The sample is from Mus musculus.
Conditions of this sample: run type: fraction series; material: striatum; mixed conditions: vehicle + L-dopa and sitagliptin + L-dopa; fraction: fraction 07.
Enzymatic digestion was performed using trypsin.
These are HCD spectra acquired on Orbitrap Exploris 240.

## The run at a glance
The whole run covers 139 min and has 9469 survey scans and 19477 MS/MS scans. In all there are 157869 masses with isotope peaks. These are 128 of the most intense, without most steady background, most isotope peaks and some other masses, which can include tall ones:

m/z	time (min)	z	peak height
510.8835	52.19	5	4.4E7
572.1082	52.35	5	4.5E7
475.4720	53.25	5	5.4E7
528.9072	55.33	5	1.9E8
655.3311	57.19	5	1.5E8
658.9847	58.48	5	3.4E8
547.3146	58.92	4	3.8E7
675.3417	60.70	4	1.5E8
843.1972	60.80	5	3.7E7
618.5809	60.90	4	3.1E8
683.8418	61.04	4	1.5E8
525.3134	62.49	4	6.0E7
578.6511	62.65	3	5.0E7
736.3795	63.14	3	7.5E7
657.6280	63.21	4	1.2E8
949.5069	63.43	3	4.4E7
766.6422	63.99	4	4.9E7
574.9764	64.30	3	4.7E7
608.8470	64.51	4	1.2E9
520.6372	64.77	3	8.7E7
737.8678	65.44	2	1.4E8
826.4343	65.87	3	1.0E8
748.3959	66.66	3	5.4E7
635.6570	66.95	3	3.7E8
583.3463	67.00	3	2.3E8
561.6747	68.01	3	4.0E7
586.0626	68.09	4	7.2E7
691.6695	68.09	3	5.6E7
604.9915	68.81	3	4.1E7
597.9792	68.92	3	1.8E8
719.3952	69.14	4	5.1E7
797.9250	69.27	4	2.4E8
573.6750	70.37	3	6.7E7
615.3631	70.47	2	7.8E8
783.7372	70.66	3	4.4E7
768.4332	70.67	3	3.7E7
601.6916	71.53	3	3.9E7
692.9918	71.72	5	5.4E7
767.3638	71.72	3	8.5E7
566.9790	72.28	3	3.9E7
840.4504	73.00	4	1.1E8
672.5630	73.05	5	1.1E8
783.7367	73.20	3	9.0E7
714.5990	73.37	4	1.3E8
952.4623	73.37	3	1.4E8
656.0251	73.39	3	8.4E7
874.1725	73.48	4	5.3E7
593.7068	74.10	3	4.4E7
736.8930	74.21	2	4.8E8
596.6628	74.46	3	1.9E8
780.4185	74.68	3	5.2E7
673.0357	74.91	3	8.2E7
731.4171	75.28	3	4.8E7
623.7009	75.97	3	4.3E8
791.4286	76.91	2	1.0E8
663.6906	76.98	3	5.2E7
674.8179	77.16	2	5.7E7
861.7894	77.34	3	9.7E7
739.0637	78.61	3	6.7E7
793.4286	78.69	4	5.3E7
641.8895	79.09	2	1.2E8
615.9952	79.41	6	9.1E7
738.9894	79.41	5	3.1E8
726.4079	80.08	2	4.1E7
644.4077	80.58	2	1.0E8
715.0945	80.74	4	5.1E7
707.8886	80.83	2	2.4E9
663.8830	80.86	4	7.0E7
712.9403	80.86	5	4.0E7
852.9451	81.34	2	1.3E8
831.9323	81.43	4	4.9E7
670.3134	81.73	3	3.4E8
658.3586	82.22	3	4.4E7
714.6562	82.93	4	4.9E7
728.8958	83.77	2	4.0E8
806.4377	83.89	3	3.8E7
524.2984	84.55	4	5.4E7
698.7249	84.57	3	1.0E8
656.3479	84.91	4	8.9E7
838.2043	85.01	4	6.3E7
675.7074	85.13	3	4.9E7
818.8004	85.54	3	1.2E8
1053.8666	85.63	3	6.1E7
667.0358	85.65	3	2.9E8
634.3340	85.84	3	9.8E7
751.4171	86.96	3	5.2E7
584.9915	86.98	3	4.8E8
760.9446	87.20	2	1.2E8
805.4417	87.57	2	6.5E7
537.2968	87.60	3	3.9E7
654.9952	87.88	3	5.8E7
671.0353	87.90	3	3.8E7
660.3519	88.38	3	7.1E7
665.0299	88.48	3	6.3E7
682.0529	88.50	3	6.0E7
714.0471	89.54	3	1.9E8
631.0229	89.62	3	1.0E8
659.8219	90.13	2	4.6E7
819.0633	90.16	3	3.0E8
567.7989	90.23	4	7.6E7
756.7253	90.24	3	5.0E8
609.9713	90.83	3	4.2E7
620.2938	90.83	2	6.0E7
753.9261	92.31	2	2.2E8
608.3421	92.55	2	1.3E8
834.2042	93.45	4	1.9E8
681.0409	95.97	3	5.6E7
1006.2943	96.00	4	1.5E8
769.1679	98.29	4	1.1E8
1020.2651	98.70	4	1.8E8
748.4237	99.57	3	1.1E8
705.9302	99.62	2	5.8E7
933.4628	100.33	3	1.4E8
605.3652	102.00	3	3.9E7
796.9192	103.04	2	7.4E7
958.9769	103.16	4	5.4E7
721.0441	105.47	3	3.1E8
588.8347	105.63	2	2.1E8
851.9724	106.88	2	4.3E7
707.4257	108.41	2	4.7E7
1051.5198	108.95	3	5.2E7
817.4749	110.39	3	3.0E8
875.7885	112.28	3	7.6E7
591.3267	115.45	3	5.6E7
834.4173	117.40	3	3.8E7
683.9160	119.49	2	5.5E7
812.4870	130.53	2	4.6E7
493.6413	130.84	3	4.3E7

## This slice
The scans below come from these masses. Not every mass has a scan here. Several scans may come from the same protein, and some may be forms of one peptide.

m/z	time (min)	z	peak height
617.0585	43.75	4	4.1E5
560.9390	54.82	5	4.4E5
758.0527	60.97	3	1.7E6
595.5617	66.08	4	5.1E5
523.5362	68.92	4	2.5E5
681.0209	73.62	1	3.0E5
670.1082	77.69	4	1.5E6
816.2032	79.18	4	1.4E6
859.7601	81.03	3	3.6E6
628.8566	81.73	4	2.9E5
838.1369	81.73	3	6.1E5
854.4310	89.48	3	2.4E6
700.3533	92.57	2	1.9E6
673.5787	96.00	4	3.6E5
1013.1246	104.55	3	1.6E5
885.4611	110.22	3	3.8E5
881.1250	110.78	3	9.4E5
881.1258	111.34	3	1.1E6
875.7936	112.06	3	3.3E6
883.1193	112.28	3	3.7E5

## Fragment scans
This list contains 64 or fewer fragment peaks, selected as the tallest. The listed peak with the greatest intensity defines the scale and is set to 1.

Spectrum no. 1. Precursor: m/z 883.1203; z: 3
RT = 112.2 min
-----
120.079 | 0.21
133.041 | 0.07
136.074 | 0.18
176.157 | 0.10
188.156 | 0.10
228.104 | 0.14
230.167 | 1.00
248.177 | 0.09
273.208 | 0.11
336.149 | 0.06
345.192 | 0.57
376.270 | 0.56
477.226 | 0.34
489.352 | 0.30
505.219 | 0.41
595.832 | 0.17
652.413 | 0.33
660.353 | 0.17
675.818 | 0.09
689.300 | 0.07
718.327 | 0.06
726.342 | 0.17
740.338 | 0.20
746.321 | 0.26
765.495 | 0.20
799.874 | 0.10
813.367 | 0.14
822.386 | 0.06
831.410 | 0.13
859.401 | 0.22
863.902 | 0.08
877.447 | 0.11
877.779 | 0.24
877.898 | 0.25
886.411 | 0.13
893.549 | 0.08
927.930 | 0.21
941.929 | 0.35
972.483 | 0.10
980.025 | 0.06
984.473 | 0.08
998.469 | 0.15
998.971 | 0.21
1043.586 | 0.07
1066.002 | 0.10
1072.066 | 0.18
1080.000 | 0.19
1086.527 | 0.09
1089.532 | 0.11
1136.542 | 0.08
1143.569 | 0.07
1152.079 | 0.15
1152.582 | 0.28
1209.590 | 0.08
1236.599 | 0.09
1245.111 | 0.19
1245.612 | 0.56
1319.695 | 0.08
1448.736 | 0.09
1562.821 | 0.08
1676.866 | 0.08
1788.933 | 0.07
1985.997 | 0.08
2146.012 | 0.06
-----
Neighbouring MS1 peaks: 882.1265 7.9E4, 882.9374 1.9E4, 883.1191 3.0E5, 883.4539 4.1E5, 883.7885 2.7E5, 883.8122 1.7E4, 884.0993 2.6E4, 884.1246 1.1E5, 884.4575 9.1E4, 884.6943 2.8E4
Annotation: none made
ID: none found

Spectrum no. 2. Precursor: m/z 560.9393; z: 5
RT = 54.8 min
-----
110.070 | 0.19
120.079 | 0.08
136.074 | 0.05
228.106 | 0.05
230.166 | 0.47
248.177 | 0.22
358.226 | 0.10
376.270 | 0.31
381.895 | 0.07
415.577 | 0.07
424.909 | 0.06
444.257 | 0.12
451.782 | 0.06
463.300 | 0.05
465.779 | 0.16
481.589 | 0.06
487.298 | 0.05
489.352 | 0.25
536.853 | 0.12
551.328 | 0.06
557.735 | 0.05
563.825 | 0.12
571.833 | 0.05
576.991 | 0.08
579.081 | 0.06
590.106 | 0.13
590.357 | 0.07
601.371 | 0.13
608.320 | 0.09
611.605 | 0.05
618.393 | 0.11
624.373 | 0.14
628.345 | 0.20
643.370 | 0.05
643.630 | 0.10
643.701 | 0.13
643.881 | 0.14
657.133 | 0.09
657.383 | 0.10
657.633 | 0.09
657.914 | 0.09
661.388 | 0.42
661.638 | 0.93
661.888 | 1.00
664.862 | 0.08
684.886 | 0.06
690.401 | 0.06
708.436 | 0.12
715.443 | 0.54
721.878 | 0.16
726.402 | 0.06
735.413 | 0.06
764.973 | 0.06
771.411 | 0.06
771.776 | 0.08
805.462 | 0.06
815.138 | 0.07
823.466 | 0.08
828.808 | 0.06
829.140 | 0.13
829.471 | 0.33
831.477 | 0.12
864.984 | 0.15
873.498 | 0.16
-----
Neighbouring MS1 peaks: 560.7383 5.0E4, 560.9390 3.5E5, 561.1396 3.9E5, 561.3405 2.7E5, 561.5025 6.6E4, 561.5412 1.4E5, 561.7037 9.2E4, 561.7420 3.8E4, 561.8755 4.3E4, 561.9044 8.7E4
Annotation:
230.17	whole tag
358.23	y4^2+
376.27	y1
381.90	b6^3+
424.91	b7^3+
444.26	b2
465.78	b4^2+
489.35	y2
536.85	y5^2+
563.83	b6-17^2+
576.99	b11^3+
601.37	y6^2+
618.39	y3
624.37	y12^3+
628.35	b7-17^2+
657.91	y7^2+
684.89	b8-17^2+
708.44	y8^2+
715.44	y4
735.41	b9-17^2+
764.97	y9^2+
864.98	b11^2+
ID: (tmt)-VDK(tmt)EGRELTLEK(tmt)PELK(tmt) (prob. 99%)

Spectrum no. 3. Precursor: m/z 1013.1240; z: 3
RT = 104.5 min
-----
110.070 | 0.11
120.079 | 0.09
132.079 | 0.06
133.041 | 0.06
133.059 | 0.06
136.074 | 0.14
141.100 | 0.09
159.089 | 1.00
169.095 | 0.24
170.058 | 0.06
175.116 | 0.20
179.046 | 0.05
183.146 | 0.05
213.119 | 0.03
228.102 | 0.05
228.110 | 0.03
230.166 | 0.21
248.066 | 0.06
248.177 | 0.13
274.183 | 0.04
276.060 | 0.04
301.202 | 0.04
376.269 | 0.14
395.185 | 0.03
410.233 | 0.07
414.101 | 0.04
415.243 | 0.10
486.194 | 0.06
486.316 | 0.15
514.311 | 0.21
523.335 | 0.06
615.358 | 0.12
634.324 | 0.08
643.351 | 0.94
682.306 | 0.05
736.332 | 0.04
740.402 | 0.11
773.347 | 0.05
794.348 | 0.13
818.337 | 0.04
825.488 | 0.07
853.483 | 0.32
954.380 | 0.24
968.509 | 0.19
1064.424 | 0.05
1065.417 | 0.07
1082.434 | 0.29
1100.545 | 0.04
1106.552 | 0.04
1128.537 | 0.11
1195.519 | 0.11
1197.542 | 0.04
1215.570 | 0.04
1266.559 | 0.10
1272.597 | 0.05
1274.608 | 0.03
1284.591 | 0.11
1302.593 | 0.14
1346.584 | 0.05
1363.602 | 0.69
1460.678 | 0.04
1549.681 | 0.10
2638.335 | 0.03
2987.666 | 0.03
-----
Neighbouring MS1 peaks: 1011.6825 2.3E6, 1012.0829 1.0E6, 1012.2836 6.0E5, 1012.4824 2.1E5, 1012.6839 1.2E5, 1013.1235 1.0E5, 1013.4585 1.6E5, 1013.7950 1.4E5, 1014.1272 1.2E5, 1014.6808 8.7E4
Annotation:
133.04	immonium C(cam)
141.10	internal PA-28
159.09	immonium W
169.10	internal PA
175.12	y1
230.17	whole tag
248.07	internal C(cam)S
274.18	y2
276.06	internal N(deam)C(cam)
301.20	b1
410.23	internal PAIQ
415.24	b2
486.19	internal PLN(deam)C(cam)
486.32	a3
514.31	b3
615.36	a4
634.32	y5
643.35	b4
682.31	y11^2+
740.40	b5
794.35	y6
825.49	a6
853.48	b6
954.38	y7
968.51	b7
1064.42	y8-18
1065.42	y8-17
1082.43	y8
1100.55	a8
1128.54	b8
1195.52	y9
1215.57	b9
1266.56	y10
1274.61	a10
1284.59	b10-18
1302.59	b10
1346.58	y11-17
1363.60	y11
1549.68	y12
ID: (tmt)-ANVEPLN(deam)C(cam)SSWWPAIQC(cam)C(cam)SC(cam)LVR (prob. 99%)

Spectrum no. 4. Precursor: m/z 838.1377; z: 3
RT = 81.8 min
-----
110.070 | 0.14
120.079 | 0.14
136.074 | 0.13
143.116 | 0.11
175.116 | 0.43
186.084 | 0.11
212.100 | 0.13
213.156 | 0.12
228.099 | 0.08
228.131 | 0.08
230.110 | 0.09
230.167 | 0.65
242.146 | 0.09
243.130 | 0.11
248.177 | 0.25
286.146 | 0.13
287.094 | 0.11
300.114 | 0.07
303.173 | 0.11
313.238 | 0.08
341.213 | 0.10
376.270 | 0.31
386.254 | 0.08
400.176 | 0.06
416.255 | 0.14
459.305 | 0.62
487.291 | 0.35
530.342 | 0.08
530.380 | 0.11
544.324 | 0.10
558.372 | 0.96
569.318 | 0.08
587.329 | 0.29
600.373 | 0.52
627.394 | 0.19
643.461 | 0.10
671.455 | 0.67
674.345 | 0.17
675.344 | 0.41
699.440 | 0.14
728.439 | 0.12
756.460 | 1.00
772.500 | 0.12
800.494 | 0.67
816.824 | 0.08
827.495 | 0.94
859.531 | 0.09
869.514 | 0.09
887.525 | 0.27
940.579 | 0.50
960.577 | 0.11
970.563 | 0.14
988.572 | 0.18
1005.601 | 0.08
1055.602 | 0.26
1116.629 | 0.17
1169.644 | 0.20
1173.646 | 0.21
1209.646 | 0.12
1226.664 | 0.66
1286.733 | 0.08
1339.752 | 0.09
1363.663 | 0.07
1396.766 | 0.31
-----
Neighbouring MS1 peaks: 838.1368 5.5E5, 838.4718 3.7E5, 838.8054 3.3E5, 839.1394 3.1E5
Annotation:
175.12	y1
186.08	internal QG
212.10	internal TQ-18
213.16	internal VI
228.13	internal GLG
230.11	internal TQ
230.17	whole tag
242.15	internal LQ
243.13	internal IE
286.15	y2-17
287.09	internal GND
303.17	y2
341.21	internal LAGV
400.18	internal LGND
416.26	y3
459.31	b2
487.29	y4
530.38	a3
558.37	b3
587.33	b9^2+
600.37	y5
643.46	a4
671.46	b4
699.44	y6
756.46	y7
772.50	a5
800.49	b5
827.50	y8
859.53	a6
869.51	b6-18
887.53	b6
940.58	y9
960.58	a7
970.56	b7-18
988.57	b7
1055.60	y10
1116.63	b8
1169.64	y11
1173.65	b9
1209.65	y12-17
1226.66	y12
1286.73	b10
1339.75	y13
1396.77	y14
ID: TK(tmt)VIESTQGLGNDLAGVLALQR (prob. 98%)

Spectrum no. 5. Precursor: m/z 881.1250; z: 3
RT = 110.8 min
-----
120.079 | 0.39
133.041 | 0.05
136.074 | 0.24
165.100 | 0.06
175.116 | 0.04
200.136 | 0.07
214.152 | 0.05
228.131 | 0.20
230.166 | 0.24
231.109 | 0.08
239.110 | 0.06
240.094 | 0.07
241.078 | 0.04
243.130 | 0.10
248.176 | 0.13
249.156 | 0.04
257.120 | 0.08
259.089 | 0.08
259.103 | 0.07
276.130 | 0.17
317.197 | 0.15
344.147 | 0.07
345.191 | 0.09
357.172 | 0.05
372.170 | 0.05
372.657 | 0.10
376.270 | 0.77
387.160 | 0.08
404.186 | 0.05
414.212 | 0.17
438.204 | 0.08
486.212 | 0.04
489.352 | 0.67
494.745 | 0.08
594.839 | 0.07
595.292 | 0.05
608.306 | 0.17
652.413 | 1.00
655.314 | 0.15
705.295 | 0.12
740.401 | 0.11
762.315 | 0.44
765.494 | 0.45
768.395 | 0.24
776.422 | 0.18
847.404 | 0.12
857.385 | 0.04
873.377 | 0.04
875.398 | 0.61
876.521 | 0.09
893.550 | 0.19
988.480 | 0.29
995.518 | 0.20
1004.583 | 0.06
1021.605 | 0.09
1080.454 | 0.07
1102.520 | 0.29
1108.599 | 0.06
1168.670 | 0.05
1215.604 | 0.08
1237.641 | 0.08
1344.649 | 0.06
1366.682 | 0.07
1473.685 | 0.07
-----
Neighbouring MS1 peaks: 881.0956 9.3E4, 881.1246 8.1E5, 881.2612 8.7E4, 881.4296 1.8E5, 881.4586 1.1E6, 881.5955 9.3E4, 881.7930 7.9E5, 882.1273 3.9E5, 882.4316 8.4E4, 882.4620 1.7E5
Annotation:
120.08	immonium F
133.04	immonium C(cam)
136.07	immonium Y
200.14	internal LN-28
228.13	internal LN
230.17	whole tag
241.08	internal EE-18
243.13	internal LE
257.12	internal QQ
259.09	internal EE
276.13	internal FQ
317.20	a1
345.19	b1
357.17	internal NLE
372.17	internal LEE
376.27	y1
404.19	internal FQQ
486.21	internal NLEE
489.35	y2
652.41	y3
705.30	b4
762.32	b5
765.49	y4
847.40	a6
857.39	b6-18
875.40	b6
876.52	y5-17
893.55	y5
988.48	b7
1004.58	y6-17
1021.61	y6
1102.52	b8
1168.67	y7
1215.60	b9
1344.65	b10
1473.69	b11
ID: (tmt)-DC(cam)P(ox)SGILNLEEFQQLYIK(tmt) (prob. 75%)

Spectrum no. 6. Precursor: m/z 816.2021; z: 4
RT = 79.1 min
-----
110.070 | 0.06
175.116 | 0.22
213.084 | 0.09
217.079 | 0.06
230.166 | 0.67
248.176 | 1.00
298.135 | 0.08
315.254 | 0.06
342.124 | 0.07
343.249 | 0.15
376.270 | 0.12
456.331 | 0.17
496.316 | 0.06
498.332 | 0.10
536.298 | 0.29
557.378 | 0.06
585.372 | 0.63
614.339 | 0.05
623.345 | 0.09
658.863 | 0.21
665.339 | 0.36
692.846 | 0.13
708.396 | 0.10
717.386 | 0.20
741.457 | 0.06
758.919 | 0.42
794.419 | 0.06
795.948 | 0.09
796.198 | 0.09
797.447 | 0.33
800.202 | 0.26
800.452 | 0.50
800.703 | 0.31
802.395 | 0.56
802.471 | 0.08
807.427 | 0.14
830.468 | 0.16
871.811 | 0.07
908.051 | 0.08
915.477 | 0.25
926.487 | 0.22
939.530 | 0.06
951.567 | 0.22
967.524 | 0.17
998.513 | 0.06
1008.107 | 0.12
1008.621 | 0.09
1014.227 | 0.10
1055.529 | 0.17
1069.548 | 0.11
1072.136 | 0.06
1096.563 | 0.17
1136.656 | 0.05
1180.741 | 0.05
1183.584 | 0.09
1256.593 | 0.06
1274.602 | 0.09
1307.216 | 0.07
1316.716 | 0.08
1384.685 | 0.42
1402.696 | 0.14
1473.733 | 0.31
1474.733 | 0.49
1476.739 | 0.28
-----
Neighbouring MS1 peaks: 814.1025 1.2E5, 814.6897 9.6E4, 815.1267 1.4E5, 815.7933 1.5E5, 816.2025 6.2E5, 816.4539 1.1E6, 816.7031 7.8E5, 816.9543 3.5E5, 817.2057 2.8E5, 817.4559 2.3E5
Annotation:
175.12	y1
230.17	whole tag
315.25	a1
343.25	b1
456.33	b2
498.33	y4
557.38	a3
585.37	b3
797.45	b5
800.20	parent-64^4+
800.45	parent-64^4+ M+1
800.70	parent-64^4+ M+2
926.49	b6
1055.53	b7
1180.74	y8-64
1183.58	b8
ID: (tmt)-LLEPDEEQLSNYK(tmt)LEM(ox)K(tmt)PLLR (prob. 90%)

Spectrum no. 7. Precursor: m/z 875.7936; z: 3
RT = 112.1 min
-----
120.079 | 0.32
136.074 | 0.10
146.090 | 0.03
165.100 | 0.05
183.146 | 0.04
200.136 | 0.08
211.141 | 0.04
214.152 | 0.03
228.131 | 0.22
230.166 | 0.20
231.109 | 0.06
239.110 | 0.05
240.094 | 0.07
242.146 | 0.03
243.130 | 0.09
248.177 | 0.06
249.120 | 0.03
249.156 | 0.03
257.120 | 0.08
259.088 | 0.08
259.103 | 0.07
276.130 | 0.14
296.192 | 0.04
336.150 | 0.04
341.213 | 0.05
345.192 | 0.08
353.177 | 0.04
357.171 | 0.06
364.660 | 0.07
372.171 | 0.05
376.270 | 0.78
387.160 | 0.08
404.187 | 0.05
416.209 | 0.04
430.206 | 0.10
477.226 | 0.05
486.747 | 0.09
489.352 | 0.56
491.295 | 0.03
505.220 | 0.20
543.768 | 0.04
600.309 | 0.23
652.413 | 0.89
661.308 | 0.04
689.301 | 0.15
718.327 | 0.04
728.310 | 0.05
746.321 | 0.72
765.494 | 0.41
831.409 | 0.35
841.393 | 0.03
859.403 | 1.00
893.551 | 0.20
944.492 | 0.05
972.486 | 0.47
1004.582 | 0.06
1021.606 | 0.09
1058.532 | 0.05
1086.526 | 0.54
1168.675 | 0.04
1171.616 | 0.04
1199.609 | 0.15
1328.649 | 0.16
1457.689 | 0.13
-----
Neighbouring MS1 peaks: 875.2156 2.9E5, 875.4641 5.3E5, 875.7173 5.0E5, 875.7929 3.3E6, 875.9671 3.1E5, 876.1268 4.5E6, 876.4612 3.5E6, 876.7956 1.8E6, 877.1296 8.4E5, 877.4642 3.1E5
Annotation:
120.08	immonium F
136.07	immonium Y
200.14	internal LN-28
214.15	internal QL-28
228.13	internal LN
230.17	whole tag
242.15	internal QL
243.13	internal LE
257.12	internal QQ
259.09	internal EE
276.13	internal FQ
341.21	internal ILN
345.19	b1
357.17	internal NLE
372.17	internal LEE
376.27	y1
404.19	internal FQQ
477.23	a2
489.35	y2
505.22	b2
652.41	y3
661.31	a4
689.30	b4
718.33	a5
728.31	b5-18
746.32	b5
765.49	y4
831.41	a6
841.39	b6-18
859.40	b6
893.55	y5
944.49	a7
972.49	b7
1004.58	y6-17
1021.61	y6
1058.53	a8
1086.53	b8
1168.68	y7
1171.62	a9
1199.61	b9
1328.65	b10
1457.69	b11
ID: (tmt)-DC(cam)PSGILNLEEFQQLYIK(tmt) (prob. 99%)

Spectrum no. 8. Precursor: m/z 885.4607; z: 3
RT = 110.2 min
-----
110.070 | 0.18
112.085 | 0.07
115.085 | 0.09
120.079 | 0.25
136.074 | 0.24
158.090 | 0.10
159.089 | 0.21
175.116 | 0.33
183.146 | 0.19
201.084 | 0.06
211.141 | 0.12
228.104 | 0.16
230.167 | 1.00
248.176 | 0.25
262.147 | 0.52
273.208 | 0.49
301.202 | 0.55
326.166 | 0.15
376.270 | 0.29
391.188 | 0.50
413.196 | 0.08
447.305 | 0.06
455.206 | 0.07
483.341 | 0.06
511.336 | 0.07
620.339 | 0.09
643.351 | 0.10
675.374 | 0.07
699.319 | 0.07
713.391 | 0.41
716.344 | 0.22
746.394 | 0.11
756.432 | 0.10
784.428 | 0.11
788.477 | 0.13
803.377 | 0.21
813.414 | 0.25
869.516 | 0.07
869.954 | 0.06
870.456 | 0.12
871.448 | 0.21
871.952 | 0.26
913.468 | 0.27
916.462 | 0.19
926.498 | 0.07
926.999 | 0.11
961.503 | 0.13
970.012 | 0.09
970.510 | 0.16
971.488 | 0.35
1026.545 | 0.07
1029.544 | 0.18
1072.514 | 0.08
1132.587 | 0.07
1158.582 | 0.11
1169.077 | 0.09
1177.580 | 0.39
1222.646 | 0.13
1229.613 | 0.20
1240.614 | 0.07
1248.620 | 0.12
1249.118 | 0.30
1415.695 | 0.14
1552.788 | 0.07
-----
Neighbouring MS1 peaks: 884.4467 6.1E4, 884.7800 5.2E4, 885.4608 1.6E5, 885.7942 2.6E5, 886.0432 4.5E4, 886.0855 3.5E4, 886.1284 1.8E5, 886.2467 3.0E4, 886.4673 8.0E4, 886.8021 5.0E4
Annotation:
112.09	immonium R-17
158.09	y1-17
159.09	immonium W
175.12	y1
183.15	internal PL-28
201.08	internal AE
211.14	internal PL
230.17	whole tag
262.15	y2
273.21	a1
301.20	b1
326.17	internal PLD
391.19	y3
413.20	internal PLSD
455.21	internal PLDE
483.34	a3
511.34	b3
620.34	b10^2+
699.32	y6-17
713.39	b5
716.34	y6
756.43	a6
784.43	b6
803.38	y7
813.41	b13^2+
869.95	b14^2+
870.46	b14^2+ M+1
871.45	y15^2+
871.95	y15^2+ M+1
913.47	b7
916.46	y8
926.50	b15^2+
927.00	b15^2+ M+1
961.50	b16-17^2+
970.01	b16^2+
970.51	b16^2+ M+1
971.49	y17^2+
1026.55	b8
1029.54	y9
1072.51	y19^2+
1132.59	b19^2+
1158.58	y10
1169.08	y21-17^2+
1177.58	y21^2+
1222.65	b10-17
1229.61	y11
1415.70	y12
ID: (tmt)-APLSDAELGRWAELLSPLDESR (prob. 99%)

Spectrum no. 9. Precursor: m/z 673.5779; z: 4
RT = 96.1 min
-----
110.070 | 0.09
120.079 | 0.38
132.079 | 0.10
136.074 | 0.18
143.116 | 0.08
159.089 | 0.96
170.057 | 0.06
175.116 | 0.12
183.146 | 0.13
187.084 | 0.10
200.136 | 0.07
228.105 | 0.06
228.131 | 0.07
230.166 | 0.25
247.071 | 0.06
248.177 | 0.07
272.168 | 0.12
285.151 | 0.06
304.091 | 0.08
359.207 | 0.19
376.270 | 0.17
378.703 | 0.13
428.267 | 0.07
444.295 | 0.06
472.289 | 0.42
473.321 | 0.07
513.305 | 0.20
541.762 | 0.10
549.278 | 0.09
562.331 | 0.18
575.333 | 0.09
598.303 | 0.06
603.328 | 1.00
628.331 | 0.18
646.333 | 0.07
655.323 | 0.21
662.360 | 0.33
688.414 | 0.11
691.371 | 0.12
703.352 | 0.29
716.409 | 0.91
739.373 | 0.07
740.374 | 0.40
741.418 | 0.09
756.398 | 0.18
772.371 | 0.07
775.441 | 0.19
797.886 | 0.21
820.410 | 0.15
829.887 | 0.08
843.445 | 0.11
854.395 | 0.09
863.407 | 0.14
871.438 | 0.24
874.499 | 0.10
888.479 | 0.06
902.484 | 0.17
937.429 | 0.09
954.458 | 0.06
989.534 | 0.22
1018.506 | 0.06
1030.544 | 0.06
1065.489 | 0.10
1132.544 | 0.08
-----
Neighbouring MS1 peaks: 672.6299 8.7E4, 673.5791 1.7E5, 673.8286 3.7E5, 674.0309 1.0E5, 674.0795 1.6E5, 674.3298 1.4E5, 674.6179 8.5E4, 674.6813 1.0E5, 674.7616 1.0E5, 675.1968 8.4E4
Annotation:
159.09	immonium W
175.12	y1
200.14	internal IN-28
228.13	internal IN
230.17	whole tag
247.07	internal MD
272.17	y2
285.15	internal GIN
304.09	internal MDG
359.21	b1
378.70	y6^2+
428.27	y3
444.30	a2
472.29	b2
575.33	a3
603.33	b3
688.41	a4
716.41	b4
739.37	y6-17
740.37	y13-64^2+
756.40	y6
772.37	y13^2+
797.89	y14-64^2+
829.89	y14^2+
854.40	y7-17
902.48	b5
954.46	y8-64
ID: (tmt)-ELMLWMDGINLQM(ox)DAQERPR (prob. 98%)

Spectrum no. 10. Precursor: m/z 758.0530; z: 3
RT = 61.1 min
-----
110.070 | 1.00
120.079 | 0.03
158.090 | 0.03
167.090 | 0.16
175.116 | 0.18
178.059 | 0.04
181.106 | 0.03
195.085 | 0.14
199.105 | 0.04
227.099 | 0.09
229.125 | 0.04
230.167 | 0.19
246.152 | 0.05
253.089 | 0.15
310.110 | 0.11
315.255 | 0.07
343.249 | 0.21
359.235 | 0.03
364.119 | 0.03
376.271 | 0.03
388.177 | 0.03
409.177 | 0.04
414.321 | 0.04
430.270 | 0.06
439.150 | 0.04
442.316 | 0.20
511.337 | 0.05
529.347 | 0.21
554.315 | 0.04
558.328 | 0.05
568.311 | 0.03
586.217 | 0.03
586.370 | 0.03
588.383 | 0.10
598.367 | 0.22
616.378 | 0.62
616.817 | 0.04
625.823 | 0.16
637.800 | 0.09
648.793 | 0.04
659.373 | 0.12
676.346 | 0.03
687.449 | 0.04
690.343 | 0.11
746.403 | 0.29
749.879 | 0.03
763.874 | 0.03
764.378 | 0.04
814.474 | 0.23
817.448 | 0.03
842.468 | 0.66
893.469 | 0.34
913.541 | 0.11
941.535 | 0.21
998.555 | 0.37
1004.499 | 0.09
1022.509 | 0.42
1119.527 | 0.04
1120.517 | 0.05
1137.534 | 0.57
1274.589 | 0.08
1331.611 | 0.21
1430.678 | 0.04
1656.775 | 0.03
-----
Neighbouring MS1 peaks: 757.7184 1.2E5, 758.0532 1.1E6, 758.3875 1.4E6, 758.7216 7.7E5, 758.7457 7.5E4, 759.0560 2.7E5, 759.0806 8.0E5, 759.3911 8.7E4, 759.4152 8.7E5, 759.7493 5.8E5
Annotation:
110.07	immonium H
120.08	immonium F
158.09	y1-17
167.09	internal GH-28
175.12	y1
195.09	internal GH
199.11	internal PE-28
227.10	internal PE
229.13	y2-17
230.17	whole tag
246.15	y2
253.09	internal HD
310.11	internal GHD
315.26	a1
343.25	b1
359.24	y3
388.18	internal STQA
409.18	internal VGHD
414.32	a2
430.27	y4
439.15	internal GHDE
442.32	b2
511.34	b3-18
529.35	b3
558.33	y5
568.31	b9^2+
588.38	a4
598.37	b4-18
616.38	b4
616.82	b10-18^2+
625.82	b10^2+
637.80	y11^2+
659.37	y6
690.34	b11^2+
746.40	y7
763.87	b12^2+
764.38	b12^2+ M+1
814.47	a6
842.47	b6
893.47	y8
913.54	a7
941.54	b7
998.56	b8
1004.50	y9-18
1022.51	y9
1119.53	y10-18
1120.52	y10-17
1137.53	y10
1274.59	y11
1331.61	y12
1430.68	y13
1656.78	y15
ID: (tmt)-LVSSPEVGHDEFSTQALAR (prob. 99%)

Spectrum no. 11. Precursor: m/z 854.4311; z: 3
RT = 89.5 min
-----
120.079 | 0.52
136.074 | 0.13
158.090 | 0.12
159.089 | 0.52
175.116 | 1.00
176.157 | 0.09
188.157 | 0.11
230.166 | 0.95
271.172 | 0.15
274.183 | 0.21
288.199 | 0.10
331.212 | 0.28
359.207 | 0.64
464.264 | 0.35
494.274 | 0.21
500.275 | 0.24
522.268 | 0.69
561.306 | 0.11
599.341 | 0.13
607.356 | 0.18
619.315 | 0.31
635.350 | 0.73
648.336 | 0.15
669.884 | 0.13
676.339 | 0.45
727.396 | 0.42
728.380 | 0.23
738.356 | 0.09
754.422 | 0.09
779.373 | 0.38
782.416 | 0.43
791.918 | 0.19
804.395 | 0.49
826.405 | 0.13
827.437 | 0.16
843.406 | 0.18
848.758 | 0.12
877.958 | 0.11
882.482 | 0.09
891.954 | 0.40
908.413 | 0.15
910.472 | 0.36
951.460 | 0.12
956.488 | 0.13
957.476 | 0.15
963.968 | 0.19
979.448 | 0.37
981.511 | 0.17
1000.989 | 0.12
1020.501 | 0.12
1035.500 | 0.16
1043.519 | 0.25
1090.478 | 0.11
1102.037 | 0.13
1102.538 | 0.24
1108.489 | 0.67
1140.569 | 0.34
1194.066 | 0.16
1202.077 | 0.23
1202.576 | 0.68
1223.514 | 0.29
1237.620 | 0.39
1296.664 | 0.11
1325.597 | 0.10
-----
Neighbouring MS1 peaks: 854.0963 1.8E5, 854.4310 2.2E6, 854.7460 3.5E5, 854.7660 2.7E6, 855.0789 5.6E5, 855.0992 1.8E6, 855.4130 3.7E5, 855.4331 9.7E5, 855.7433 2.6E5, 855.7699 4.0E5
Annotation:
120.08	immonium F
136.07	immonium Y
158.09	y1-17
159.09	immonium W
175.12	y1
230.17	whole tag
271.17	y2-17
288.20	y2
331.21	a1
359.21	b1
494.27	a2
522.27	b2
561.31	y4
607.36	a3
635.35	b3
648.34	y5
669.88	b7^2+
727.40	b8^2+
754.42	a4
779.37	y6
782.42	b4
791.92	b9^2+
826.41	y12^2+
827.44	b10^2+
848.76	parent-17^3+
882.48	a5
891.95	b11^2+
908.41	y7
910.47	b5
957.48	b12^2+
963.97	y14^2+
979.45	y8
981.51	b6
1000.99	b13^2+
1020.50	y15^2+
1035.50	b14-18^2+
1090.48	y9-18
1102.04	y16^2+
1102.54	y16^2+ M+1
1108.49	y9
1223.51	y10
ID: (tmt)-EYLFQAK(tmt)DEAEMSSWLR (prob. 99%)

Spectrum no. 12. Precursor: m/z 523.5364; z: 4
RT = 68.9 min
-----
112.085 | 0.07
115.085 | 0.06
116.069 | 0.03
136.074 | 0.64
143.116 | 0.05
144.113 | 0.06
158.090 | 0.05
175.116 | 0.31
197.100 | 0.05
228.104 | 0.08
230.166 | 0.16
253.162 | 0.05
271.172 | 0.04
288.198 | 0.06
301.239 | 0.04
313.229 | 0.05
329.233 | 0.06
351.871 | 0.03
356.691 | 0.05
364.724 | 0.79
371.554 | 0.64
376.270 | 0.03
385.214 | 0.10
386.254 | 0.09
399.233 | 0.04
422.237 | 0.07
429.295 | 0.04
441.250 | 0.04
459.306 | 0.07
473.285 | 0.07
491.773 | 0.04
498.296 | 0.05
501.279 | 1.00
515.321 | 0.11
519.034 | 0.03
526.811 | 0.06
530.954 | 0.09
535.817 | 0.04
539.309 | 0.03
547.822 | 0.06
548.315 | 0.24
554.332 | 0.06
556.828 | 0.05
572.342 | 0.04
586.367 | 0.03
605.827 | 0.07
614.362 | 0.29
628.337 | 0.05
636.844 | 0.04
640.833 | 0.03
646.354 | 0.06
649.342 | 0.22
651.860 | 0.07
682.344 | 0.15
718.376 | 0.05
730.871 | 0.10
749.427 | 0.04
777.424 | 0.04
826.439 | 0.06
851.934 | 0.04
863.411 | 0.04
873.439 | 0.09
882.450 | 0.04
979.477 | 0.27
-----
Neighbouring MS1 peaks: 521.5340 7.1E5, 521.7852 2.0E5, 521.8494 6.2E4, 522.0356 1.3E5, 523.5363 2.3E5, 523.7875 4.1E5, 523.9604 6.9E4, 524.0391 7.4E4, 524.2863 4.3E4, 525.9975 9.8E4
Annotation:
112.09	immonium R-17
136.07	immonium Y
158.09	y1-17
175.12	y1
230.17	whole tag
271.17	y2-17
288.20	y2
301.24	a1
329.23	b1
364.72	y6^2+
371.55	y9^3+
385.21	internal DLR
386.25	b2
422.24	y7^2+
441.25	internal GRNL
473.29	a3
491.77	y8-17^2+
498.30	y4-17
501.28	b3
515.32	y4
519.03	parent-18^4+
530.95	y13^3+
547.82	y9-18^2+
548.32	y9-17^2+
556.83	y9^2+
586.37	a4
605.83	y10-17^2+
614.36	b4
649.34	y11-17^2+
682.34	b10^2+
730.87	y12-17^2+
749.43	a5
777.42	b5
826.44	y7-17
873.44	y15-17^2+
979.48	b7
ID: (tmt)-VGDLYSDLRDGRNLLR (prob. 99%)

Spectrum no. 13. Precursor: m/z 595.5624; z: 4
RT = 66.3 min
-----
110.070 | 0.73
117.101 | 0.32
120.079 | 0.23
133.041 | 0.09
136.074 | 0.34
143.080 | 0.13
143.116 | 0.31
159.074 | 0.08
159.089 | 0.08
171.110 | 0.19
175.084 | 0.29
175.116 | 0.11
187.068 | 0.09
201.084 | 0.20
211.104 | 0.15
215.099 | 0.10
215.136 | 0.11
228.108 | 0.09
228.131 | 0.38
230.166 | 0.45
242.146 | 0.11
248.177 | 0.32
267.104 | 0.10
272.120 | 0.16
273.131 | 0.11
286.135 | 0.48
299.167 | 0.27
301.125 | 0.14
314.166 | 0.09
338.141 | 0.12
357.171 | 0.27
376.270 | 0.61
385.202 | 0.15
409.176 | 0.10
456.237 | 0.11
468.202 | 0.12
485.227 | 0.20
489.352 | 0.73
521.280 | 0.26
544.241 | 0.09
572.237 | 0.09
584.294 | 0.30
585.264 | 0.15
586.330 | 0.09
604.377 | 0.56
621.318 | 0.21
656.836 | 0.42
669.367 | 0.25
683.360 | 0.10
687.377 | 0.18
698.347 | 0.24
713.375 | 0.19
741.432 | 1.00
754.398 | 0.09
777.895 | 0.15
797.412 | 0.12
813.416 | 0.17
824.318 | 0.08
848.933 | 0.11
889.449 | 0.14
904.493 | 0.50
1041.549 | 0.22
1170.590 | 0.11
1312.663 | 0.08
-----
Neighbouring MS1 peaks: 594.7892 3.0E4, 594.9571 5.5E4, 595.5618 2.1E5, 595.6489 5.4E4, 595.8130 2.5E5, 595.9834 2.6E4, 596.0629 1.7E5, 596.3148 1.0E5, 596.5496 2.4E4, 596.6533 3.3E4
Annotation:
110.07	immonium H
136.07	immonium Y
143.08	internal AA
143.12	internal AV-28
159.07	internal DA-28
171.11	internal AV
187.07	internal DA
201.08	internal AE
211.10	b2-17
215.10	internal VD
228.13	b2
230.17	whole tag
242.15	internal AVA
267.10	internal EH
272.12	internal AAE
273.13	internal HY-28
286.14	internal AVD
299.17	b3
301.13	internal HY
314.17	internal AEL
338.14	internal AEH
357.17	internal AVDA
376.27	y1
385.20	internal VDAV
409.18	internal AAEH
489.35	y2
521.28	y6^2+
584.29	b6
604.38	y3
621.32	y8^2+
656.84	y9^2+
683.36	b7
713.38	y10^2+
741.43	y4
754.40	b8
777.90	y11^2+
813.42	y12^2+
848.93	y13^2+
904.49	y5
1041.55	y6
1170.59	y7
1312.66	y9
ID: VQAVDAVAAELAAEHYHDIK(tmt) (prob. 99%)

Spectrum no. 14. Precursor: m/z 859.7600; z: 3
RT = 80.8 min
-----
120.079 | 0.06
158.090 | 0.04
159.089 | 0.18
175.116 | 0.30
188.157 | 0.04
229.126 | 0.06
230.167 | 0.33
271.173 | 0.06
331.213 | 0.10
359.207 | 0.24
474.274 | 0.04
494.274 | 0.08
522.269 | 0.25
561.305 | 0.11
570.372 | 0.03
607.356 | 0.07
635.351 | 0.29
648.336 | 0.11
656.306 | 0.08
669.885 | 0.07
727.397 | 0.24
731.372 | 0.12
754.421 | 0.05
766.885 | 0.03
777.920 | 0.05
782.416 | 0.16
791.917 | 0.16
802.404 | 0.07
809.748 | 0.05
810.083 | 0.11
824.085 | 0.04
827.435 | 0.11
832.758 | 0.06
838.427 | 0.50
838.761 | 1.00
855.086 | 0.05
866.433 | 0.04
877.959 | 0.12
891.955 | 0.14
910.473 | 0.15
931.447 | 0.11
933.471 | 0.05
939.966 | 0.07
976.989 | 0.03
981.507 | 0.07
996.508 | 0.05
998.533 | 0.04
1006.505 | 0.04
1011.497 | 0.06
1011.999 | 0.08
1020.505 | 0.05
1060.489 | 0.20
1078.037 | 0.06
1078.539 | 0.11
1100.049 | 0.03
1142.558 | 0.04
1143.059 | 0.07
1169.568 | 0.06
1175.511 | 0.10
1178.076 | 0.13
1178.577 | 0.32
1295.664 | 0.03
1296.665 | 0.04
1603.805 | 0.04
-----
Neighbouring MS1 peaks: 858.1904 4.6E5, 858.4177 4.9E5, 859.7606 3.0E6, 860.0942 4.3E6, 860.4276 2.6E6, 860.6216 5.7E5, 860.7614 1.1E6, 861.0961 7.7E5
Relative to scan 11, this peptide measures about 15.99 Da heavier. Shared peaks include that scan's b7^2+, b8^2+, b9^2+, b10^2+, b11^2+, y1, y4 and y5.
Annotation:
120.08	immonium F
158.09	y1-17
159.09	immonium W
175.12	y1
229.13	y3-17^2+
230.17	whole tag
271.17	y2-17
331.21	a1
359.21	b1
474.27	y3
494.27	a2
522.27	b2
561.31	y4
607.36	a3
635.35	b3
648.34	y5
669.89	b7^2+
727.40	b8^2+
731.37	y6-64
754.42	a4
782.42	b4
791.92	b9^2+
827.44	b10^2+
838.43	parent-64^3+
838.76	parent-64^3+ M+1
891.96	b11^2+
910.47	b5
931.45	y8-64
981.51	b6
1060.49	y9-64
1175.51	y10-64
1603.81	y12-64
ID: (tmt)-EYLFQAK(tmt)DEAEM(ox)SSWLR (prob. 99%)

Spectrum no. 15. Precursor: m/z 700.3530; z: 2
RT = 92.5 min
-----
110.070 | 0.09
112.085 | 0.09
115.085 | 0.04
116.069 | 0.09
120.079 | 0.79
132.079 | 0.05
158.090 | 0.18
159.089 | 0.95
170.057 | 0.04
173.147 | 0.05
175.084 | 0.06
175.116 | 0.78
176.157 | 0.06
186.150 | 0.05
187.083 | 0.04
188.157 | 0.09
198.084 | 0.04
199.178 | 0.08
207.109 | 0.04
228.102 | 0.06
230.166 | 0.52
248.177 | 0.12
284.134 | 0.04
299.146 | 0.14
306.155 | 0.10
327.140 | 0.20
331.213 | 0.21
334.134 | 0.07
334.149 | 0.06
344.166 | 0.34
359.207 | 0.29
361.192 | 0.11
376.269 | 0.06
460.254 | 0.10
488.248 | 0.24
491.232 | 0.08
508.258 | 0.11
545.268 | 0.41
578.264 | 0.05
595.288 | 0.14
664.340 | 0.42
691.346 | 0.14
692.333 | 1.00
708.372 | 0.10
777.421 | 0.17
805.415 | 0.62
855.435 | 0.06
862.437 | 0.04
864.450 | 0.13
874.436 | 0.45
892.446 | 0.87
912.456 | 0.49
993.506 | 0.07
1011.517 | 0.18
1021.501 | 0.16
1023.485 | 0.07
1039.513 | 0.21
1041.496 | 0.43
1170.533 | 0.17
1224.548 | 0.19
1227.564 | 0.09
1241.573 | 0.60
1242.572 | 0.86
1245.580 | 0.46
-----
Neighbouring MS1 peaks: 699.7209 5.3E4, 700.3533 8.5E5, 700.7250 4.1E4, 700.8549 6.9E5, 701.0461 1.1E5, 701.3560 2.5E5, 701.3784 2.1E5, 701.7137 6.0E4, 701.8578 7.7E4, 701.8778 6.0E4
Annotation:
112.09	immonium R-17
120.08	immonium F
158.09	y1-17
159.09	immonium W
175.12	y1
230.17	whole tag
306.16	internal FW-28
331.21	a1
334.13	internal Q(deam)GF
334.15	internal FW
344.17	y2-17
359.21	b1
361.19	y2
460.25	a2
488.25	b2
491.23	y3-17
508.26	y3
545.27	b3
578.26	y4-17
595.29	y4
664.34	a4
691.35	parent-18^2+
692.33	b4
708.37	y5
777.42	a5
805.42	b5
855.44	y6
864.45	a6
874.44	b6-18
892.45	b6
912.46	y7
1011.52	a7
1021.50	b7-18
1023.49	y8-18
1039.51	b7
1041.50	y8
ID: (tmt)-EQ(deam)GFLSFWR (prob. 99%)

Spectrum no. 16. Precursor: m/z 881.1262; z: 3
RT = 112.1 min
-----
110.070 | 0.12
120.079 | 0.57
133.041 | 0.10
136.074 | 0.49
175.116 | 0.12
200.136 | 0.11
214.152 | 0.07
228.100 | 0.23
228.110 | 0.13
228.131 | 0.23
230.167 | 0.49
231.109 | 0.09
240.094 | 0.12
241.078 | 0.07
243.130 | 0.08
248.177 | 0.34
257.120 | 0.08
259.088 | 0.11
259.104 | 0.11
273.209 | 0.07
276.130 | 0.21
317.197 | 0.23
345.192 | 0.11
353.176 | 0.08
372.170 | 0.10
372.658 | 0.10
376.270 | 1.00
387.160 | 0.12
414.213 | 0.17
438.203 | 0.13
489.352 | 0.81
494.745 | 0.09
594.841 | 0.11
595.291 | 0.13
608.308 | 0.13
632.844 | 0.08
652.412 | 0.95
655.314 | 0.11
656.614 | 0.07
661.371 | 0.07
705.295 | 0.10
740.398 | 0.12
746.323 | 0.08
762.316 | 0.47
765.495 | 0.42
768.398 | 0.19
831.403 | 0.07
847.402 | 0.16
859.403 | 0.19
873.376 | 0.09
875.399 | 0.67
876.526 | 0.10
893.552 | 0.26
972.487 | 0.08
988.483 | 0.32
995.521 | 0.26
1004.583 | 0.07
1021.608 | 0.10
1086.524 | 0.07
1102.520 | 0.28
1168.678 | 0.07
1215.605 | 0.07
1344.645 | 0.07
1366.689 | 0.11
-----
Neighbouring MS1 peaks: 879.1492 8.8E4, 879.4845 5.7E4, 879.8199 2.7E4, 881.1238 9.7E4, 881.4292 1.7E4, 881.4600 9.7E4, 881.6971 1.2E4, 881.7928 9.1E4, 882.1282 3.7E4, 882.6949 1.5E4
Against scan 7, this peptide measures about 16.00 Da heavier. Shared peaks include that scan's b1, y1, y2, y3, y4, y5, y6 and y7. Moved by the same mass: scan 7's b4 to 705.30, b5 to 762.32, b6 to 875.40, b7 to 988.48, b8 to 1102.52.
Annotation:
120.08	immonium F
133.04	immonium C(cam)
136.07	immonium Y
200.14	internal LN-28
228.13	internal LN
230.17	whole tag
241.08	internal EE-18
243.13	internal LE
257.12	internal QQ
259.09	internal EE
276.13	internal FQ
317.20	a1
345.19	b1
372.17	internal LEE
376.27	y1
489.35	y2
652.41	y3
705.30	b4
762.32	b5
765.50	y4
847.40	a6
875.40	b6
876.53	y5-17
893.55	y5
988.48	b7
1004.58	y6-17
1021.61	y6
1102.52	b8
1168.68	y7
1215.61	b9
1344.65	b10
ID: (tmt)-DC(cam)P(ox)SGILNLEEFQQLYIK(tmt) (prob. 75%)

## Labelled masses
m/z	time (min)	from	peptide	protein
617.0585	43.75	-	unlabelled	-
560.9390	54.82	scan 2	(tmt)-VDK(tmt)EGRELTLEK(tmt)PELK(tmt)	Sptbn2
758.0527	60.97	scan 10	(tmt)-LVSSPEVGHDEFSTQALAR	Sptbn2
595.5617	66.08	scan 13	VQAVDAVAAELAAEHYHDIK(tmt)	Sptbn2
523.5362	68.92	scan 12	(tmt)-VGDLYSDLRDGRNLLR	Sptbn2
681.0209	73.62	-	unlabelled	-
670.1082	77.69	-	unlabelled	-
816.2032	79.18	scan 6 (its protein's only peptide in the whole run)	(tmt)-LLEPDEEQLSNYK(tmt)LEM(ox)K(tmt)PLLR	Jph3 (rests on one peptide)
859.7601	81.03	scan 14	(tmt)-EYLFQAK(tmt)DEAEM(ox)SSWLR	Sptbn2
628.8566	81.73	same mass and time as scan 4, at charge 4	TK(tmt)VIESTQGLGNDLAGVLALQR	Sptbn2
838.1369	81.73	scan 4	TK(tmt)VIESTQGLGNDLAGVLALQR	Sptbn2
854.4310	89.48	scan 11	(tmt)-EYLFQAK(tmt)DEAEMSSWLR	Sptbn2
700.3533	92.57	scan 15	(tmt)-EQ(deam)GFLSFWR	Slc25a4
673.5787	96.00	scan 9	(tmt)-ELMLWMDGINLQM(ox)DAQERPR	Sptbn2
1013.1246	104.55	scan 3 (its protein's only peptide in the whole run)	(tmt)-ANVEPLN(deam)C(cam)SSWWPAIQC(cam)C(cam)SC(cam)LVR	Septin8 (rests on one peptide)
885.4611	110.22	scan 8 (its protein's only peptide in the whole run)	(tmt)-APLSDAELGRWAELLSPLDESR	Prr36 (rests on one peptide)
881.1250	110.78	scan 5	(tmt)-DC(cam)P(ox)SGILNLEEFQQLYIK(tmt) (uncertain)	Hpcal4, if the peptide is right
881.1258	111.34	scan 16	(tmt)-DC(cam)P(ox)SGILNLEEFQQLYIK(tmt) (uncertain)	Hpcal4, if the peptide is right
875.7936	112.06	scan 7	(tmt)-DC(cam)PSGILNLEEFQQLYIK(tmt)	Hpcal4
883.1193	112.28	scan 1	unlabelled	-

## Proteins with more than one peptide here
- Scans 2, 4, 9, 10, 11, 12, 13 and 14: 7 peptides of Spectrin beta chain (Sptbn2, Q68FG2). These scans cover residues 78-93, 481-500, 769-787, 978-999, 1336-1351, 1918-1937 and 2305-2321 of its 2388 residues.